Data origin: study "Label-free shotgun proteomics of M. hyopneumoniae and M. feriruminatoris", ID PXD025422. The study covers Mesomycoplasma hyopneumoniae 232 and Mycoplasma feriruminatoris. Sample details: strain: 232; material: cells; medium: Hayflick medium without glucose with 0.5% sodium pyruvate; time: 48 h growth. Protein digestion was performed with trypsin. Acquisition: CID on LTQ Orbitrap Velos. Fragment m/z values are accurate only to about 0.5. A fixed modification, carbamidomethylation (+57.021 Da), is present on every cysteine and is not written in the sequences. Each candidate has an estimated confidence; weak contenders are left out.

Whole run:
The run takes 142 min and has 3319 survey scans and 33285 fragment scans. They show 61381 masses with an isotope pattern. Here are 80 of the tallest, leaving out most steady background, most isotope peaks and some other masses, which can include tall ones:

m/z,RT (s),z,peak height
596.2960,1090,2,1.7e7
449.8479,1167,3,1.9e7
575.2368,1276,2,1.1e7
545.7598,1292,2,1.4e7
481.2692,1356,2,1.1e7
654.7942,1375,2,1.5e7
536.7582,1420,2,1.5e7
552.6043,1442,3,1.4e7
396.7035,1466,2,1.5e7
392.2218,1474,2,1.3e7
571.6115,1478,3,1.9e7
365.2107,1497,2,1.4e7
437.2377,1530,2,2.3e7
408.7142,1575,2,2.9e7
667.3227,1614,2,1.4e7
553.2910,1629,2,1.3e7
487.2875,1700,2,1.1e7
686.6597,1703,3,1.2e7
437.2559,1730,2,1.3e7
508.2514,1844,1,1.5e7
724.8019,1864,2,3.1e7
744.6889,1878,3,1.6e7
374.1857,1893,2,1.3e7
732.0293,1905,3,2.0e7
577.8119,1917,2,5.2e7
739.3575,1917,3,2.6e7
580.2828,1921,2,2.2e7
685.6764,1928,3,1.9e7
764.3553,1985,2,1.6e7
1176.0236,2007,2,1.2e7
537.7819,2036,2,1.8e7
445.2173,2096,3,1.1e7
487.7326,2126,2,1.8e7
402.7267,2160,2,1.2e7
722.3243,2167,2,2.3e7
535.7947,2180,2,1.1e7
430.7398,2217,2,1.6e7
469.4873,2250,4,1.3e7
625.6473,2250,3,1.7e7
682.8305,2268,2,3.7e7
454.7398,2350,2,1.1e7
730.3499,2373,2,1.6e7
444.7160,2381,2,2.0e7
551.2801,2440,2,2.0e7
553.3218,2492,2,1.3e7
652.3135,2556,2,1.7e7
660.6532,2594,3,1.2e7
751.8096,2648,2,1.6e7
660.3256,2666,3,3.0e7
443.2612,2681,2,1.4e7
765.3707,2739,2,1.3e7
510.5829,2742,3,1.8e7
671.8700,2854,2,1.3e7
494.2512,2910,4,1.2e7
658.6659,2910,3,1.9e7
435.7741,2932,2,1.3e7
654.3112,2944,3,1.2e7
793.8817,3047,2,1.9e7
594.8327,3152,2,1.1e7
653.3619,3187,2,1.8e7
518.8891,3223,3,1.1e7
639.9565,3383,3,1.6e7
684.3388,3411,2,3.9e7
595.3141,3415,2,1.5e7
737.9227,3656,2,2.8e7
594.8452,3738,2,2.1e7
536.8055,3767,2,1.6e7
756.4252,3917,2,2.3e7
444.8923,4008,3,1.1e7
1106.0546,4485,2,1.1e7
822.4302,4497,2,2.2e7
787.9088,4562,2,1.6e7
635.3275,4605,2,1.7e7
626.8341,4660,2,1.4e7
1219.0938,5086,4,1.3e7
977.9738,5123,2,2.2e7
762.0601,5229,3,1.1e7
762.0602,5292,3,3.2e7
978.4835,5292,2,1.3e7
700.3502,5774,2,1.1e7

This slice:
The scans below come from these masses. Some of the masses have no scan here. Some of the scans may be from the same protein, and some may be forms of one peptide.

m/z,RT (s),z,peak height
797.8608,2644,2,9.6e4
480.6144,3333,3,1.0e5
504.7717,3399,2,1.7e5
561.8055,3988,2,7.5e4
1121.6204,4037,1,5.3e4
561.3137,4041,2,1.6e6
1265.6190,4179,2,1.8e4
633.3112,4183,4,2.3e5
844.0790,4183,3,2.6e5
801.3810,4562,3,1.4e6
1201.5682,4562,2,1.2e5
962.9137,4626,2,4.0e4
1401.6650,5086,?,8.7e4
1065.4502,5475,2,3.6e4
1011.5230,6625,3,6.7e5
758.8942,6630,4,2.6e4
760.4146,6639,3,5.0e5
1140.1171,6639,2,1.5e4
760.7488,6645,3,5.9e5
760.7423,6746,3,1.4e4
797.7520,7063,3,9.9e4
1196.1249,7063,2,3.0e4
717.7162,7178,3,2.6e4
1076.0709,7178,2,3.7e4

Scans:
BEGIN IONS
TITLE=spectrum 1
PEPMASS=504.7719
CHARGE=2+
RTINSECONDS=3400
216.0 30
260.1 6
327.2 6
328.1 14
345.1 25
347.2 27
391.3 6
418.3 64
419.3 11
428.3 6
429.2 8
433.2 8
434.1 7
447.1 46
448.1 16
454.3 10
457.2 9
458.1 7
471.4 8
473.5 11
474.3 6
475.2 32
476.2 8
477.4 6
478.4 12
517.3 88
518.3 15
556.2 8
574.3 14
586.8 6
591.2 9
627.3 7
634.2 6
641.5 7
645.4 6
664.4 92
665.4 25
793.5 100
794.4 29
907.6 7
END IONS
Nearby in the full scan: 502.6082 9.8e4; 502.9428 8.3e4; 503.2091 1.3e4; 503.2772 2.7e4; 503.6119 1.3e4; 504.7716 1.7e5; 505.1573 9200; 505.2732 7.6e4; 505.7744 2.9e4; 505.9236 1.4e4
Putative peptide: TNEFVASLK (prob. 0.99)
Protein: Trigger factor (tig, Q601G9, Mesomycoplasma hyopneumoniae)
Matched peaks: b2 216.0 | y2 260.1 | b3-H2O 327.2 | b3-NH3 328.1 | b3 345.1 | y3 347.2 | y4 418.3 | y4 iso1 419.3 | y8^2+ 454.3 | b4-H2O 474.3 | b4-NH3 475.2 | b4-NH3 iso1 476.2 | y5 517.3 | y5 iso1 518.3 | b5-NH3 574.3 | b5 591.2 | b6-NH3 645.4 | y6 664.4 | y6 iso1 665.4 | y7 793.5 | y7 iso1 794.4 | y8 907.6

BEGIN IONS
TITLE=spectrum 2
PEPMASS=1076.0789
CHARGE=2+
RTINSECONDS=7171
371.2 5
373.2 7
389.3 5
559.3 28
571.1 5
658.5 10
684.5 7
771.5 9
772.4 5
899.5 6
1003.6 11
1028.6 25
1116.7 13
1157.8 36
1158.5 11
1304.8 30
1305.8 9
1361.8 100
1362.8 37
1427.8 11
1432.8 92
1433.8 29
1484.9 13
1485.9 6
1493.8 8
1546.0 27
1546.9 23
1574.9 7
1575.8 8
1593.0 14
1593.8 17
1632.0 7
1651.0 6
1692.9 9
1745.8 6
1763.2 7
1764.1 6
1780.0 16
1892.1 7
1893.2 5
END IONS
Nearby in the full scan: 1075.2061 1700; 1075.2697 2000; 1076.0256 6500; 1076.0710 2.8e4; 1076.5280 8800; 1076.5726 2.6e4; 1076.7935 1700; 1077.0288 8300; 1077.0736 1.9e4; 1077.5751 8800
Putative peptide: IGSNSFIAGFEEQLVGLEIK (prob. 0.90)
Protein: Trigger factor (tig, Q601G9, Mesomycoplasma hyopneumoniae)
Matched peaks: y3-H2O 371.2 | y3 389.3 | y5 559.3 | y6 658.5 | y7 771.5 | y8 899.5 | y9 1028.6 | y10 1157.8 | y11 1304.8 | y11 iso1 1305.8 | y12 1361.8 | y12 iso1 1362.8 | y13 1432.8 | y13 iso1 1433.8 | b14 1493.8 | y14 1546.0 | y14 iso1 1546.9 | b15-H2O 1574.9 | b15-NH3 1575.8 | b15 1593.0 | b16-H2O 1632.0 | y15 1692.9 | b17-NH3 1745.8 | y16 1780.0 | b18 1892.1 | b18 iso1 1893.2

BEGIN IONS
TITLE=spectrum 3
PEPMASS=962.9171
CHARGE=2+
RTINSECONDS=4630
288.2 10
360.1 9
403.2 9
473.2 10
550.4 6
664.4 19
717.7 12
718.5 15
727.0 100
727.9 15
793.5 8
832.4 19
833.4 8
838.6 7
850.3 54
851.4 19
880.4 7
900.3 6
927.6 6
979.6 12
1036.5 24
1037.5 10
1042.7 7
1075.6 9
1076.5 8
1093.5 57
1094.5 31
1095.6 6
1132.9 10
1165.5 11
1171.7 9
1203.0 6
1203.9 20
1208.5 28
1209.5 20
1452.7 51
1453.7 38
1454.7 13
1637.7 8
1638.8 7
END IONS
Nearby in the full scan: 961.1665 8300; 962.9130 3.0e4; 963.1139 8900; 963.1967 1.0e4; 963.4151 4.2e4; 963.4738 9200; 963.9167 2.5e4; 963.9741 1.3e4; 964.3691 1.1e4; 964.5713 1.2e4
Putative peptide: IDDEPFDGGEGENFDLR (prob. 0.99)
Protein: Trigger factor (tig, Q601G9, Mesomycoplasma hyopneumoniae)
Matched peaks: y2 288.2 | y3 403.2 | b4 473.2 | y4 550.4 | y5 664.4 | y13^2+ 727.0 | y6 793.5 | b7 832.4 | y7 850.3 | y7 iso1 851.4 | y8 979.6 | y9 1036.5 | y9 iso1 1037.5 | b10 1075.6 | y10 1093.5 | y10 iso1 1094.5 | y11 1208.5 | y11 iso1 1209.5 | y13 1452.7 | y13 iso1 1453.7 | b15 1637.7 | b15 iso1 1638.8

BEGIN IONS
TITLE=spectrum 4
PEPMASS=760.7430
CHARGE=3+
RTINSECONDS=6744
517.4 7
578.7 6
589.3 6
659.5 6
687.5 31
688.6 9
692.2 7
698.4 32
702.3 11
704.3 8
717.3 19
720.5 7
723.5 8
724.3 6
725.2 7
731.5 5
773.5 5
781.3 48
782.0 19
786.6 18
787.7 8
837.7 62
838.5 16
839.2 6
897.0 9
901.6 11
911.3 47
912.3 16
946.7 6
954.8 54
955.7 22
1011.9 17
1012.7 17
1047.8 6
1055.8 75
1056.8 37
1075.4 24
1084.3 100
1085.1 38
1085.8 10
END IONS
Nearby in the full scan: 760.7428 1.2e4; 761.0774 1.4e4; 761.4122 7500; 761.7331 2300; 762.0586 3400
Putative peptide: IGSN(+0.98)SFIAGFEEQLVGLEIKK (prob. 0.60); else IGSNSFIAGFEEQ(+0.98)LVGLEIKK (prob. 0.25)
Positional isomers that this scan does not fully resolve.
Protein: Trigger factor (tig, Q601G9, Mesomycoplasma hyopneumoniae)
Matched peaks, assuming the first: y4 517.4 | y10^2+ 578.7 | b6-H2O 589.3 | y6 687.5 | y6 iso1 688.6 | b7-H2O 702.3 | y19^3+ 704.3 | y12^2+ or y20-H2O^3+ 717.3 | b7 720.5 | b8-H2O 773.5 | y14^2+ 781.3 | y7 786.6 | y7 iso1 787.7 | y15^2+ 837.7 | y16^2+ 911.3 | y17^2+ 954.8 | y18^2+ 1011.9 | y19^2+ 1055.8 | y20^2+ 1084.3

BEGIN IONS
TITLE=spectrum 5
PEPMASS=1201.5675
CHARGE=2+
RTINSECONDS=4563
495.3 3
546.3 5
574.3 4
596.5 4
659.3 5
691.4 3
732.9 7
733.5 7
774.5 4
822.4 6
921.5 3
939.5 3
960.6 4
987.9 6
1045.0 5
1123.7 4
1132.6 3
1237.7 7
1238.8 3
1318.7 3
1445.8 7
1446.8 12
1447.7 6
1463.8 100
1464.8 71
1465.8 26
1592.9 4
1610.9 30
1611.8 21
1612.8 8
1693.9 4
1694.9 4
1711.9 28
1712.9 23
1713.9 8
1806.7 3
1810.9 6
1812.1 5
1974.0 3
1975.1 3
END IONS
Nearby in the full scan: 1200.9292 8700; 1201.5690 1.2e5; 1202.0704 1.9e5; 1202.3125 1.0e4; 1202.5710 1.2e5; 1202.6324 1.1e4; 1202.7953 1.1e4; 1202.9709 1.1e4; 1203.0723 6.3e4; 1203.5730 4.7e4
Putative peptide: EADIYVTFPENYQVHTYANK (prob. 0.99)
Protein: Trigger factor (tig, Q601G9, Mesomycoplasma hyopneumoniae)
Matched peaks: y4 495.3 | b5-H2O 574.3 | y5 596.5 | b6 691.4 | y6 733.5 | b7-H2O 774.5 | b8-H2O 921.5 | b8 939.5 | y8 960.6 | y16^2+ 987.9 | y9 1123.7 | y10 1237.7 | y10 iso1 1238.8 | y12-H2O 1445.8 | y12-NH3 1446.8 | y12-NH3 iso1 1447.7 | y12 1463.8 | y12 iso1 1464.8 | y13-H2O 1592.9 | y13 1610.9 | y13 iso1 1611.8 | y14-H2O 1693.9 | y14 1711.9 | y14 iso1 1712.9 | y15 1810.9 | y15 iso1 1812.1 | y16 1974.0 | y16 iso1 1975.1

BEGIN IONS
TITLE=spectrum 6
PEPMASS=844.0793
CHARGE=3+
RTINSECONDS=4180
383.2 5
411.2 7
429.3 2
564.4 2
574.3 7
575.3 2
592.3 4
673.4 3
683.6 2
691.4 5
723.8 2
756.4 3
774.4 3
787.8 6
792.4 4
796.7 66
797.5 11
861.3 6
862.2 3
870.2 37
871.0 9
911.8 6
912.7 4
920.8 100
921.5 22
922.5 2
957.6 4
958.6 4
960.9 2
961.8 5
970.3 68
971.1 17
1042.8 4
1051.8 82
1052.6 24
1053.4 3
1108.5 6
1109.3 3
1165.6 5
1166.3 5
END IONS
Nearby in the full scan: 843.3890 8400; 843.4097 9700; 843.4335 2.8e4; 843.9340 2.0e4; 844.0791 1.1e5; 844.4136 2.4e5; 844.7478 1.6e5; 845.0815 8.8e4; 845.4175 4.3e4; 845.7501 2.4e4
Putative peptide: EADIYVTFPENYQVHTYANKK (prob. 0.90)
Protein: Trigger factor (tig, Q601G9, Mesomycoplasma hyopneumoniae)
Matched peaks: b4-H2O 411.2 | b4 429.3 | b5 592.3 | b6-H2O 673.4 | y11^2+ 683.6 | b6 691.4 | b7-H2O 774.4 | b7 792.4 | y13^2+ 796.7 | y14^2+ 870.2 | y15^2+ 920.8 | y16^2+ 970.3 | y17^2+ 1051.8

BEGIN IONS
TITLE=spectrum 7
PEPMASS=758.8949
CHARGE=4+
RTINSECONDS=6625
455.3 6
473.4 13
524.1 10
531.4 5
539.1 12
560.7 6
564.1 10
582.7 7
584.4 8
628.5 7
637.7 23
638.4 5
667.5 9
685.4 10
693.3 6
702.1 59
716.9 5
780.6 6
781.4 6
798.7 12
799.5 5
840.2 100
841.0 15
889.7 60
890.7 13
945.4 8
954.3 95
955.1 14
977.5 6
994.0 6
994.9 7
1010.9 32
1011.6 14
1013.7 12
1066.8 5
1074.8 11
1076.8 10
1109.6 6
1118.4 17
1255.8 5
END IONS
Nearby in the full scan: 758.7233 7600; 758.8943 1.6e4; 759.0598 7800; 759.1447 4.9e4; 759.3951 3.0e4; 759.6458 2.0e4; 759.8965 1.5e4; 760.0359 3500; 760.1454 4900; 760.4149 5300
Putative peptide: IQNVETISQLEVYLENLTERENIER (prob. 0.99)
Protein: Trigger factor (tig, Q601G9, Mesomycoplasma hyopneumoniae)
Matched peaks: b4 455.3 | y7^2+ 473.4 | y8^2+ 524.1 | y4 531.4 | b10^2+ 564.1 | b5 584.4 | y10^2+ 637.7 | b6-H2O 667.5 | b6 685.4 | y11^2+ 702.1 | y17^3+ 716.9 | b7-H2O 780.6 | b7 or y6-H2O 798.7 | y13^2+ 840.2 | y14^2+ 889.7 | y15^2+ 954.3 | b17^2+ 994.0 | y16^2+ 1010.9 | b9 1013.7 | y17^2+ 1074.8 | y18^2+ 1118.4

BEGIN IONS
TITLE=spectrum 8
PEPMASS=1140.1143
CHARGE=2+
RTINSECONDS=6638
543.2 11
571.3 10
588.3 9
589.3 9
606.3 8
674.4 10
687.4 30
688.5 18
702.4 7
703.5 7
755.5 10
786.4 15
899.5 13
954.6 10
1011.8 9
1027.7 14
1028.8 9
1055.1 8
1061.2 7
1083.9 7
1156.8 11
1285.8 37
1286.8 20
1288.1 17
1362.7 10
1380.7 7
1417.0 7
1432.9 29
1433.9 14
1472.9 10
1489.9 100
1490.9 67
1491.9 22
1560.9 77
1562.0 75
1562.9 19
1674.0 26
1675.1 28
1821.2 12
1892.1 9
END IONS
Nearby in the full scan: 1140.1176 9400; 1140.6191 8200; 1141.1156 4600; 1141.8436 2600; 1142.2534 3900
Relative to scan 2, the neutral mass is about 128.07 Da heavier. Recurring here: scan 2's b18. Moved by the same mass: that scan's y5 to 687.4 (y6 here), y6 to 786.4 (y7 here), y7 to 899.5 (y8 here), y8 to 1027.7 (y9 here), y9 to 1156.8 (y10 here).
Putative peptide: IGSNSFIAGFEEQLVGLEIKK (prob. 0.99)
Protein: Trigger factor (tig, Q601G9, Mesomycoplasma hyopneumoniae)
Matched peaks: b6-H2O 588.3 | b6-NH3 589.3 | b6 606.3 | y6 687.4 | b7-NH3 702.4 | y7 786.4 | y8 899.5 | y17^2+ 954.6 | y18^2+ 1011.8 | y9 1027.7 | y9 iso1 1028.8 | y19^2+ 1055.1 | y20^2+ 1083.9 | y10 1156.8 | y11 1285.8 | y11 iso1 1286.8 | b13-H2O 1362.7 | b13 1380.7 | y12 1432.9 | y12 iso1 1433.9 | y13-NH3 1472.9 | y13 1489.9 | y13 iso1 1490.9 | y14 1560.9 | y14 iso1 1562.0 | y15 1674.0 | y15 iso1 1675.1 | y16 1821.2 | b18 1892.1

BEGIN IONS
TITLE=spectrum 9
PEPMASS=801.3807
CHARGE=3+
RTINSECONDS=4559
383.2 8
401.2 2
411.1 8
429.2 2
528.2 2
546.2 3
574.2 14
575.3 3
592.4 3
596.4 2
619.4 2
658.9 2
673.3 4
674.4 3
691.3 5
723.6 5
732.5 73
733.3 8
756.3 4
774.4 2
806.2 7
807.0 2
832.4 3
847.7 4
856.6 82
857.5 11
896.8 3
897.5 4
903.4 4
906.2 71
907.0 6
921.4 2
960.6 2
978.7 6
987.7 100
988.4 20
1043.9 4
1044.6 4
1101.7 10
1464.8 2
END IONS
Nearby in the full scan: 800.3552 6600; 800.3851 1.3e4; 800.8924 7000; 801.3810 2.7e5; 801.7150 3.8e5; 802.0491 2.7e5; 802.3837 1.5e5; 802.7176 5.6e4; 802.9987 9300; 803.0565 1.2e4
Same neutral mass as scan 5, in a different charge state and at about the same time. Recurring here: that scan's b6, y5, y8 and y16^2+.
Putative peptide: EADIYVTFPENYQVHTYANK (prob. 0.99)
Protein: Trigger factor (tig, Q601G9, Mesomycoplasma hyopneumoniae)
Matched peaks: a4 401.2 | b4-H2O 411.1 | b4 429.2 | b5-H2O or b10-H2O^2+ 574.2 | b5 592.4 | y5 596.4 | y10^2+ 619.4 | b6-H2O 673.3 | b6-H2O iso1 674.4 | b6 691.3 | y12^2+ 732.5 | b7-H2O 774.4 | y13^2+ 806.2 | y7 832.4 | y14^2+ 856.6 | y15^2+ 906.2 | b8-H2O 921.4 | y8 960.6 | y16^2+ 987.7 | y17^2+ 1043.9 | y18^2+ 1101.7

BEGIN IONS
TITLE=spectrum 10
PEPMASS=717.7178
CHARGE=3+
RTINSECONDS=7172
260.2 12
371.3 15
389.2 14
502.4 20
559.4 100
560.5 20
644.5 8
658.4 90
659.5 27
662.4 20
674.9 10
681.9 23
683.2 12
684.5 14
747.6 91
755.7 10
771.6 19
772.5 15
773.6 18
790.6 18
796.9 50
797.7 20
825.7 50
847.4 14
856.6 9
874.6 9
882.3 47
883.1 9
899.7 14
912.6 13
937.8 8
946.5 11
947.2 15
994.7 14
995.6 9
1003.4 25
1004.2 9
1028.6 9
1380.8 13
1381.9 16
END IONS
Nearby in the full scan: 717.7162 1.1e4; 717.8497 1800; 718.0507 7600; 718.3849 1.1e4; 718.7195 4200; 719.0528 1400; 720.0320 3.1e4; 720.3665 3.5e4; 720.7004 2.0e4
Same neutral mass as scan 2, in a different charge state and at about the same time. The peaks in common include scan 2's y3, y5, y6, y7, y8 and y9.
Putative peptide: IGSNSFIAGFEEQLVGLEIK (prob. 0.99)
Protein: Trigger factor (tig, Q601G9, Mesomycoplasma hyopneumoniae)
Matched peaks: y2 260.2 | y3-H2O 371.3 | y3 389.2 | y4 502.4 | y5 559.4 | y5 iso1 560.5 | y6 658.4 | y6 iso1 659.5 | b14^2+ 747.6 | y7 771.6 | y14^2+ 773.6 | b8 790.6 | b15^2+ 796.9 | b16^2+ 825.7 | b9 or y15^2+ 847.4 | b17^2+ 882.3 | y8 899.7 | b18-H2O^2+ 937.8 | b18^2+ 946.5 | b10 994.7 | b10 iso1 995.6 | b19^2+ 1003.4 | y9 1028.6 | b13 1380.8

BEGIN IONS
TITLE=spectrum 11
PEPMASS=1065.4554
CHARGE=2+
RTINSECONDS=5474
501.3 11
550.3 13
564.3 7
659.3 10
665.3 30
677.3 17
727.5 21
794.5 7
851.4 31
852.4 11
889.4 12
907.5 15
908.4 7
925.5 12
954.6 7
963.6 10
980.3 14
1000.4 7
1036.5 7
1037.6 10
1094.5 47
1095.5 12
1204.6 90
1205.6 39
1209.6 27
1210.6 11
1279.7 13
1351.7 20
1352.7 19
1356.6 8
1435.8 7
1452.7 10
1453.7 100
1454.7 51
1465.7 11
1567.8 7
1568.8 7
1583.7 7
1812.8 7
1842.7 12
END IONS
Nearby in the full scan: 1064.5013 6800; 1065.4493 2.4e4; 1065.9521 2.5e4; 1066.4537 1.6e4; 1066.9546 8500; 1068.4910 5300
Relative to scan 3, the neutral mass is about 205.08 Da heavier. Recurring here: scan 3's y4 and y13^2+. Shifted by that mass: scan 3's b15 to 1842.7 (b17 here).
Putative peptide: GFIDDEPFDGGEGEN(+0.98)FDLR (prob. 0.98)
Protein: Trigger factor (tig, Q601G9, Mesomycoplasma hyopneumoniae)
Matched peaks: y4 550.3 | b6-H2O 659.3 | y5 665.3 | b6 677.3 | y13^2+ 727.5 | y6 794.5 | y7 851.4 | y7 iso1 852.4 | y17-H2O^2+ 954.6 | y17^2+ 963.6 | y8 980.3 | b9 1036.5 | y9 1037.6 | y10 1094.5 | y10 iso1 1095.5 | y11 1209.6 | y11 iso1 1210.6 | b12 1279.7 | y12 1356.6 | y13-H2O 1435.8 | y13 1453.7 | y13 iso1 1454.7 | b14 1465.7 | y16 1812.8 | b17 1842.7

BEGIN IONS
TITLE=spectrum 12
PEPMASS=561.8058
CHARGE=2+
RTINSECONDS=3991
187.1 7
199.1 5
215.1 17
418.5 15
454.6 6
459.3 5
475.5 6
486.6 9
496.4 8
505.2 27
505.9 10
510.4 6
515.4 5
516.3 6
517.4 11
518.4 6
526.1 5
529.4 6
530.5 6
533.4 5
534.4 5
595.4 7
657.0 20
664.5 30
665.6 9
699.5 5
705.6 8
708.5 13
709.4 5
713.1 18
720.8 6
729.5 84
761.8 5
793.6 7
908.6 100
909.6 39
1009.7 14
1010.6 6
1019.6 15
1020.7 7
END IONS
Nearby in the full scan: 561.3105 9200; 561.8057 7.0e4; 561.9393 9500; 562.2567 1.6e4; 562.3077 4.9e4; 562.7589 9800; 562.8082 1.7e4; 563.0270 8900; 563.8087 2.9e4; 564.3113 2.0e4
Relative to scan 1, the neutral mass is about 114.07 Da heavier. Shared peaks include that scan's y4, y5, y6 and y7. Shifted by that mass: that scan's b3 to 459.3 (b4 here), b5 to 705.6 (b6 here).
Putative peptide: LTN(+0.98)EFVASLK (prob. 0.99)
Protein: Trigger factor (tig, Q601G9, Mesomycoplasma hyopneumoniae)
Matched peaks: b2 215.1 | y4 418.5 | b4 459.3 | y9-H2O^2+ 496.4 | y9^2+ 505.2 | y5 517.4 | y6 664.5 | y6 iso1 665.6 | b6 705.6 | y7 793.6 | y8 908.6 | y8 iso1 909.6 | y9 1009.7 | y9 iso1 1010.6

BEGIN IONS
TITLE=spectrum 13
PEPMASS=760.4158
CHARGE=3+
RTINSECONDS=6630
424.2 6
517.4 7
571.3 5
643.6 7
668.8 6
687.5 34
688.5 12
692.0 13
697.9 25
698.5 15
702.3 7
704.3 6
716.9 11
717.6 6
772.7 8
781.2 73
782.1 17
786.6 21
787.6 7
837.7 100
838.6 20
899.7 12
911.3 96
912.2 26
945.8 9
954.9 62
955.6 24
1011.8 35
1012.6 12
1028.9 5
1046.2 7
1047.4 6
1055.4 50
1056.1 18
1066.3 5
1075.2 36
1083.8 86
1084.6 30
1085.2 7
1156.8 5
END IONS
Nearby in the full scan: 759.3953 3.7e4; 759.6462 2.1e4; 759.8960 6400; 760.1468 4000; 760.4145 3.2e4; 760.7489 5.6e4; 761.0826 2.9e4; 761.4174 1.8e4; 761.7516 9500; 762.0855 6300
The same neutral mass as scan 8, at another charge and at about the same time. The peaks in common include that scan's y6, y7, y8, y10, y17^2+, y18^2+, y19^2+ and y20^2+.
Putative peptide: IGSNSFIAGFEEQLVGLEIKK (prob. 0.99)
Protein: Trigger factor (tig, Q601G9, Mesomycoplasma hyopneumoniae)
Matched peaks: y4 517.4 | y11^2+ 643.6 | y6 687.5 | y6 iso1 688.5 | b7-NH3 702.3 | y12^2+ or y20-H2O^3+ 716.9 | y14^2+ 781.2 | y7 786.6 | y7 iso1 787.6 | y15^2+ 837.7 | y8 899.7 | y16^2+ 911.3 | y17-H2O^2+ 945.8 | y17^2+ 954.9 | y18^2+ 1011.8 | y19-H2O^2+ 1046.2 | y19^2+ 1055.4 | y20^2+ 1083.8 | y10 1156.8

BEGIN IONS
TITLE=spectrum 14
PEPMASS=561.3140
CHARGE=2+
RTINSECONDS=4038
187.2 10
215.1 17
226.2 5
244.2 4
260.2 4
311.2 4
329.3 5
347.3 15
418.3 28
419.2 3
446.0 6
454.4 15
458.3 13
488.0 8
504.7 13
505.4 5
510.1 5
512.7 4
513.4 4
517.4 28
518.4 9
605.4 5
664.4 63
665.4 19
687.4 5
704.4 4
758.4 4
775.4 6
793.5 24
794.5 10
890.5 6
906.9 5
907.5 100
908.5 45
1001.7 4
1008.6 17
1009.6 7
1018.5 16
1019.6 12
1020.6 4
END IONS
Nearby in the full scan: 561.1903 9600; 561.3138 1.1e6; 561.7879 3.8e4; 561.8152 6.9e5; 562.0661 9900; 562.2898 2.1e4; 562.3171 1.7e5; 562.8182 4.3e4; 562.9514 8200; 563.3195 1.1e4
Relative to scan 12, the neutral mass is about 0.98 Da lighter. The peaks in common include scan 12's b2, y4, y5, y6, y7 and y9^2+.
Putative peptide: LTNEFVASLK (prob. 0.99)
Protein: Trigger factor (tig, Q601G9, Mesomycoplasma hyopneumoniae)
Matched peaks: a2 187.2 | b2 215.1 | y2 260.2 | b3-H2O 311.2 | y3 347.3 | y4 418.3 | y4 iso1 419.2 | y8^2+ 454.4 | b4 458.3 | y9^2+ 504.7 | y5 517.4 | y5 iso1 518.4 | b5 605.4 | y6 664.4 | y6 iso1 665.4 | b6-NH3 687.4 | b6 704.4 | b7-NH3 758.4 | y7 793.5 | y7 iso1 794.5 | y8-NH3 890.5 | y8 907.5 | y8 iso1 908.5 | y9 1008.6 | y9 iso1 1009.6

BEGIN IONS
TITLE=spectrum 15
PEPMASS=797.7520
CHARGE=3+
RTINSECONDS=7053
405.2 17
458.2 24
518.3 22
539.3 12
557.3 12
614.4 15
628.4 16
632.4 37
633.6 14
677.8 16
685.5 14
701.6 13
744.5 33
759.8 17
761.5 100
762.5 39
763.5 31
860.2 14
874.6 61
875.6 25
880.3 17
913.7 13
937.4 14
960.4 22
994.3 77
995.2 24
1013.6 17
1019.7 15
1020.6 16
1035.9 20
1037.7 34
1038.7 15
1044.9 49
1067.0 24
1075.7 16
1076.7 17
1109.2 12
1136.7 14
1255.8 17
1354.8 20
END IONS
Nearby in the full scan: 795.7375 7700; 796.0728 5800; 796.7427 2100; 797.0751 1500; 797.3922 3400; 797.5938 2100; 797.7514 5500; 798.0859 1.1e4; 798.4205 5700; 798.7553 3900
Against scan 7, the neutral mass is about 641.32 Da lighter. The peaks in common include that scan's b6, b9 and b17^2+.
Putative peptide: IQNVETISQLEVYLENLTER (prob. 0.99)
Protein: Trigger factor (tig, Q601G9, Mesomycoplasma hyopneumoniae)
Matched peaks: y3 405.2 | y4 518.3 | y5-H2O 614.4 | b11^2+ 628.4 | y5 632.4 | b12^2+ 677.8 | b6 685.5 | b13^2+ 759.8 | y6 761.5 | y6 iso1 762.5 | y7 874.6 | y7 iso1 875.6 | b15^2+ 880.3 | b16^2+ 937.4 | b17^2+ 994.3 | b9 1013.6 | y8-H2O 1019.7 | y8-NH3 1020.6 | b18-H2O^2+ 1035.9 | y8 1037.7 | y8 iso1 1038.7 | b18^2+ 1044.9 | y18^2+ 1075.7 | b19^2+ 1109.2 | y9 1136.7 | b11 1255.8 | b12 1354.8

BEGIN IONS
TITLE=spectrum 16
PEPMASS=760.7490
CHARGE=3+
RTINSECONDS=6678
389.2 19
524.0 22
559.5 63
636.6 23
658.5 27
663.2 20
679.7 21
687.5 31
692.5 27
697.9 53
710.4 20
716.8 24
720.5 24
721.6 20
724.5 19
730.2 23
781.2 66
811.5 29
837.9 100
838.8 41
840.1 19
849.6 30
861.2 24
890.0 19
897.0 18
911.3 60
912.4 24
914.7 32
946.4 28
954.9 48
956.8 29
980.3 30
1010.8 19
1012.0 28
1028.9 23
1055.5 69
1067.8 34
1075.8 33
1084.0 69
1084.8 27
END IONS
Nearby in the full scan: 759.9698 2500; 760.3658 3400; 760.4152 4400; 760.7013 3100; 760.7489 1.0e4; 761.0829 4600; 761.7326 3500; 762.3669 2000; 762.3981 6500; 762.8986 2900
Putative peptide: IGSNSFIAGFEEQLVGLEIKK as its M+1 isotope (prob. 0.45); else IGSN(+0.98)SFIAGFEEQLVGLEIKK (prob. 0.35); else IGSNSFIAGFEEQ(+0.98)LVGLEIKK (prob. 0.10)
The 1 Da shift has two readings: isotope or deamidation.
Protein: Trigger factor (tig, Q601G9, Mesomycoplasma hyopneumoniae)
Matched peaks, assuming the first: y6 687.5 | y12^2+ or y20-H2O^3+ 716.8 | y14^2+ 781.2 | y15^2+ 837.9 | y16^2+ 911.3 | b18^2+ 946.4 | y17^2+ 954.9 | y18^2+ 1012.0 | y19^2+ 1055.5 | y20^2+ 1084.0

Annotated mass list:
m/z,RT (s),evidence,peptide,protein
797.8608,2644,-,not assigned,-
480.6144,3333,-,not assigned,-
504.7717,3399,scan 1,TNEFVASLK,tig
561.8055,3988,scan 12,LTN(+0.98)EFVASLK,tig
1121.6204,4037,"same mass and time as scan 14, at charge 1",LTNEFVASLK,tig
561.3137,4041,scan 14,LTNEFVASLK,tig
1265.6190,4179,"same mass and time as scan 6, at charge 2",EADIYVTFPENYQVHTYANKK,tig
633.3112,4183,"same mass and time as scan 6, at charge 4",EADIYVTFPENYQVHTYANKK,tig
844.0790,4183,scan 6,EADIYVTFPENYQVHTYANKK,tig
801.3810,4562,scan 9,EADIYVTFPENYQVHTYANK,tig
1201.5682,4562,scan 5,EADIYVTFPENYQVHTYANK,tig
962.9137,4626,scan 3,IDDEPFDGGEGENFDLR,tig
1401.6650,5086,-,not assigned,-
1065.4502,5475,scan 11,GFIDDEPFDGGEGEN(+0.98)FDLR,tig
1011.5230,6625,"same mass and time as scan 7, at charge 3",IQNVETISQLEVYLENLTERENIER,tig
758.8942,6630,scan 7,IQNVETISQLEVYLENLTERENIER,tig
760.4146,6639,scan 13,IGSNSFIAGFEEQLVGLEIKK,tig
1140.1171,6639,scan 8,IGSNSFIAGFEEQLVGLEIKK,tig
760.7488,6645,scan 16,IGSNSFIAGFEEQLVGLEIKK as its M+1 isotope (uncertain),tig
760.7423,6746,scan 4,IGSN(+0.98)SFIAGFEEQLVGLEIKK (site uncertain),tig
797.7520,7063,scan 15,IQNVETISQLEVYLENLTER,tig
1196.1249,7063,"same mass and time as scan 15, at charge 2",IQNVETISQLEVYLENLTER,tig
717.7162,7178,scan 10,IGSNSFIAGFEEQLVGLEIK,tig
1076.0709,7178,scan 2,IGSNSFIAGFEEQLVGLEIK,tig

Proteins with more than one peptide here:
- Scans 1, 2, 3, 4, 5, 6, 7, 8, 9, 10, 11, 12, 13, 14, 15 and 16: 10 peptides of Trigger factor (tig, Q601G9, Mesomycoplasma hyopneumoniae). These scans cover residues 172-232 and 250-284 of its 465 residues.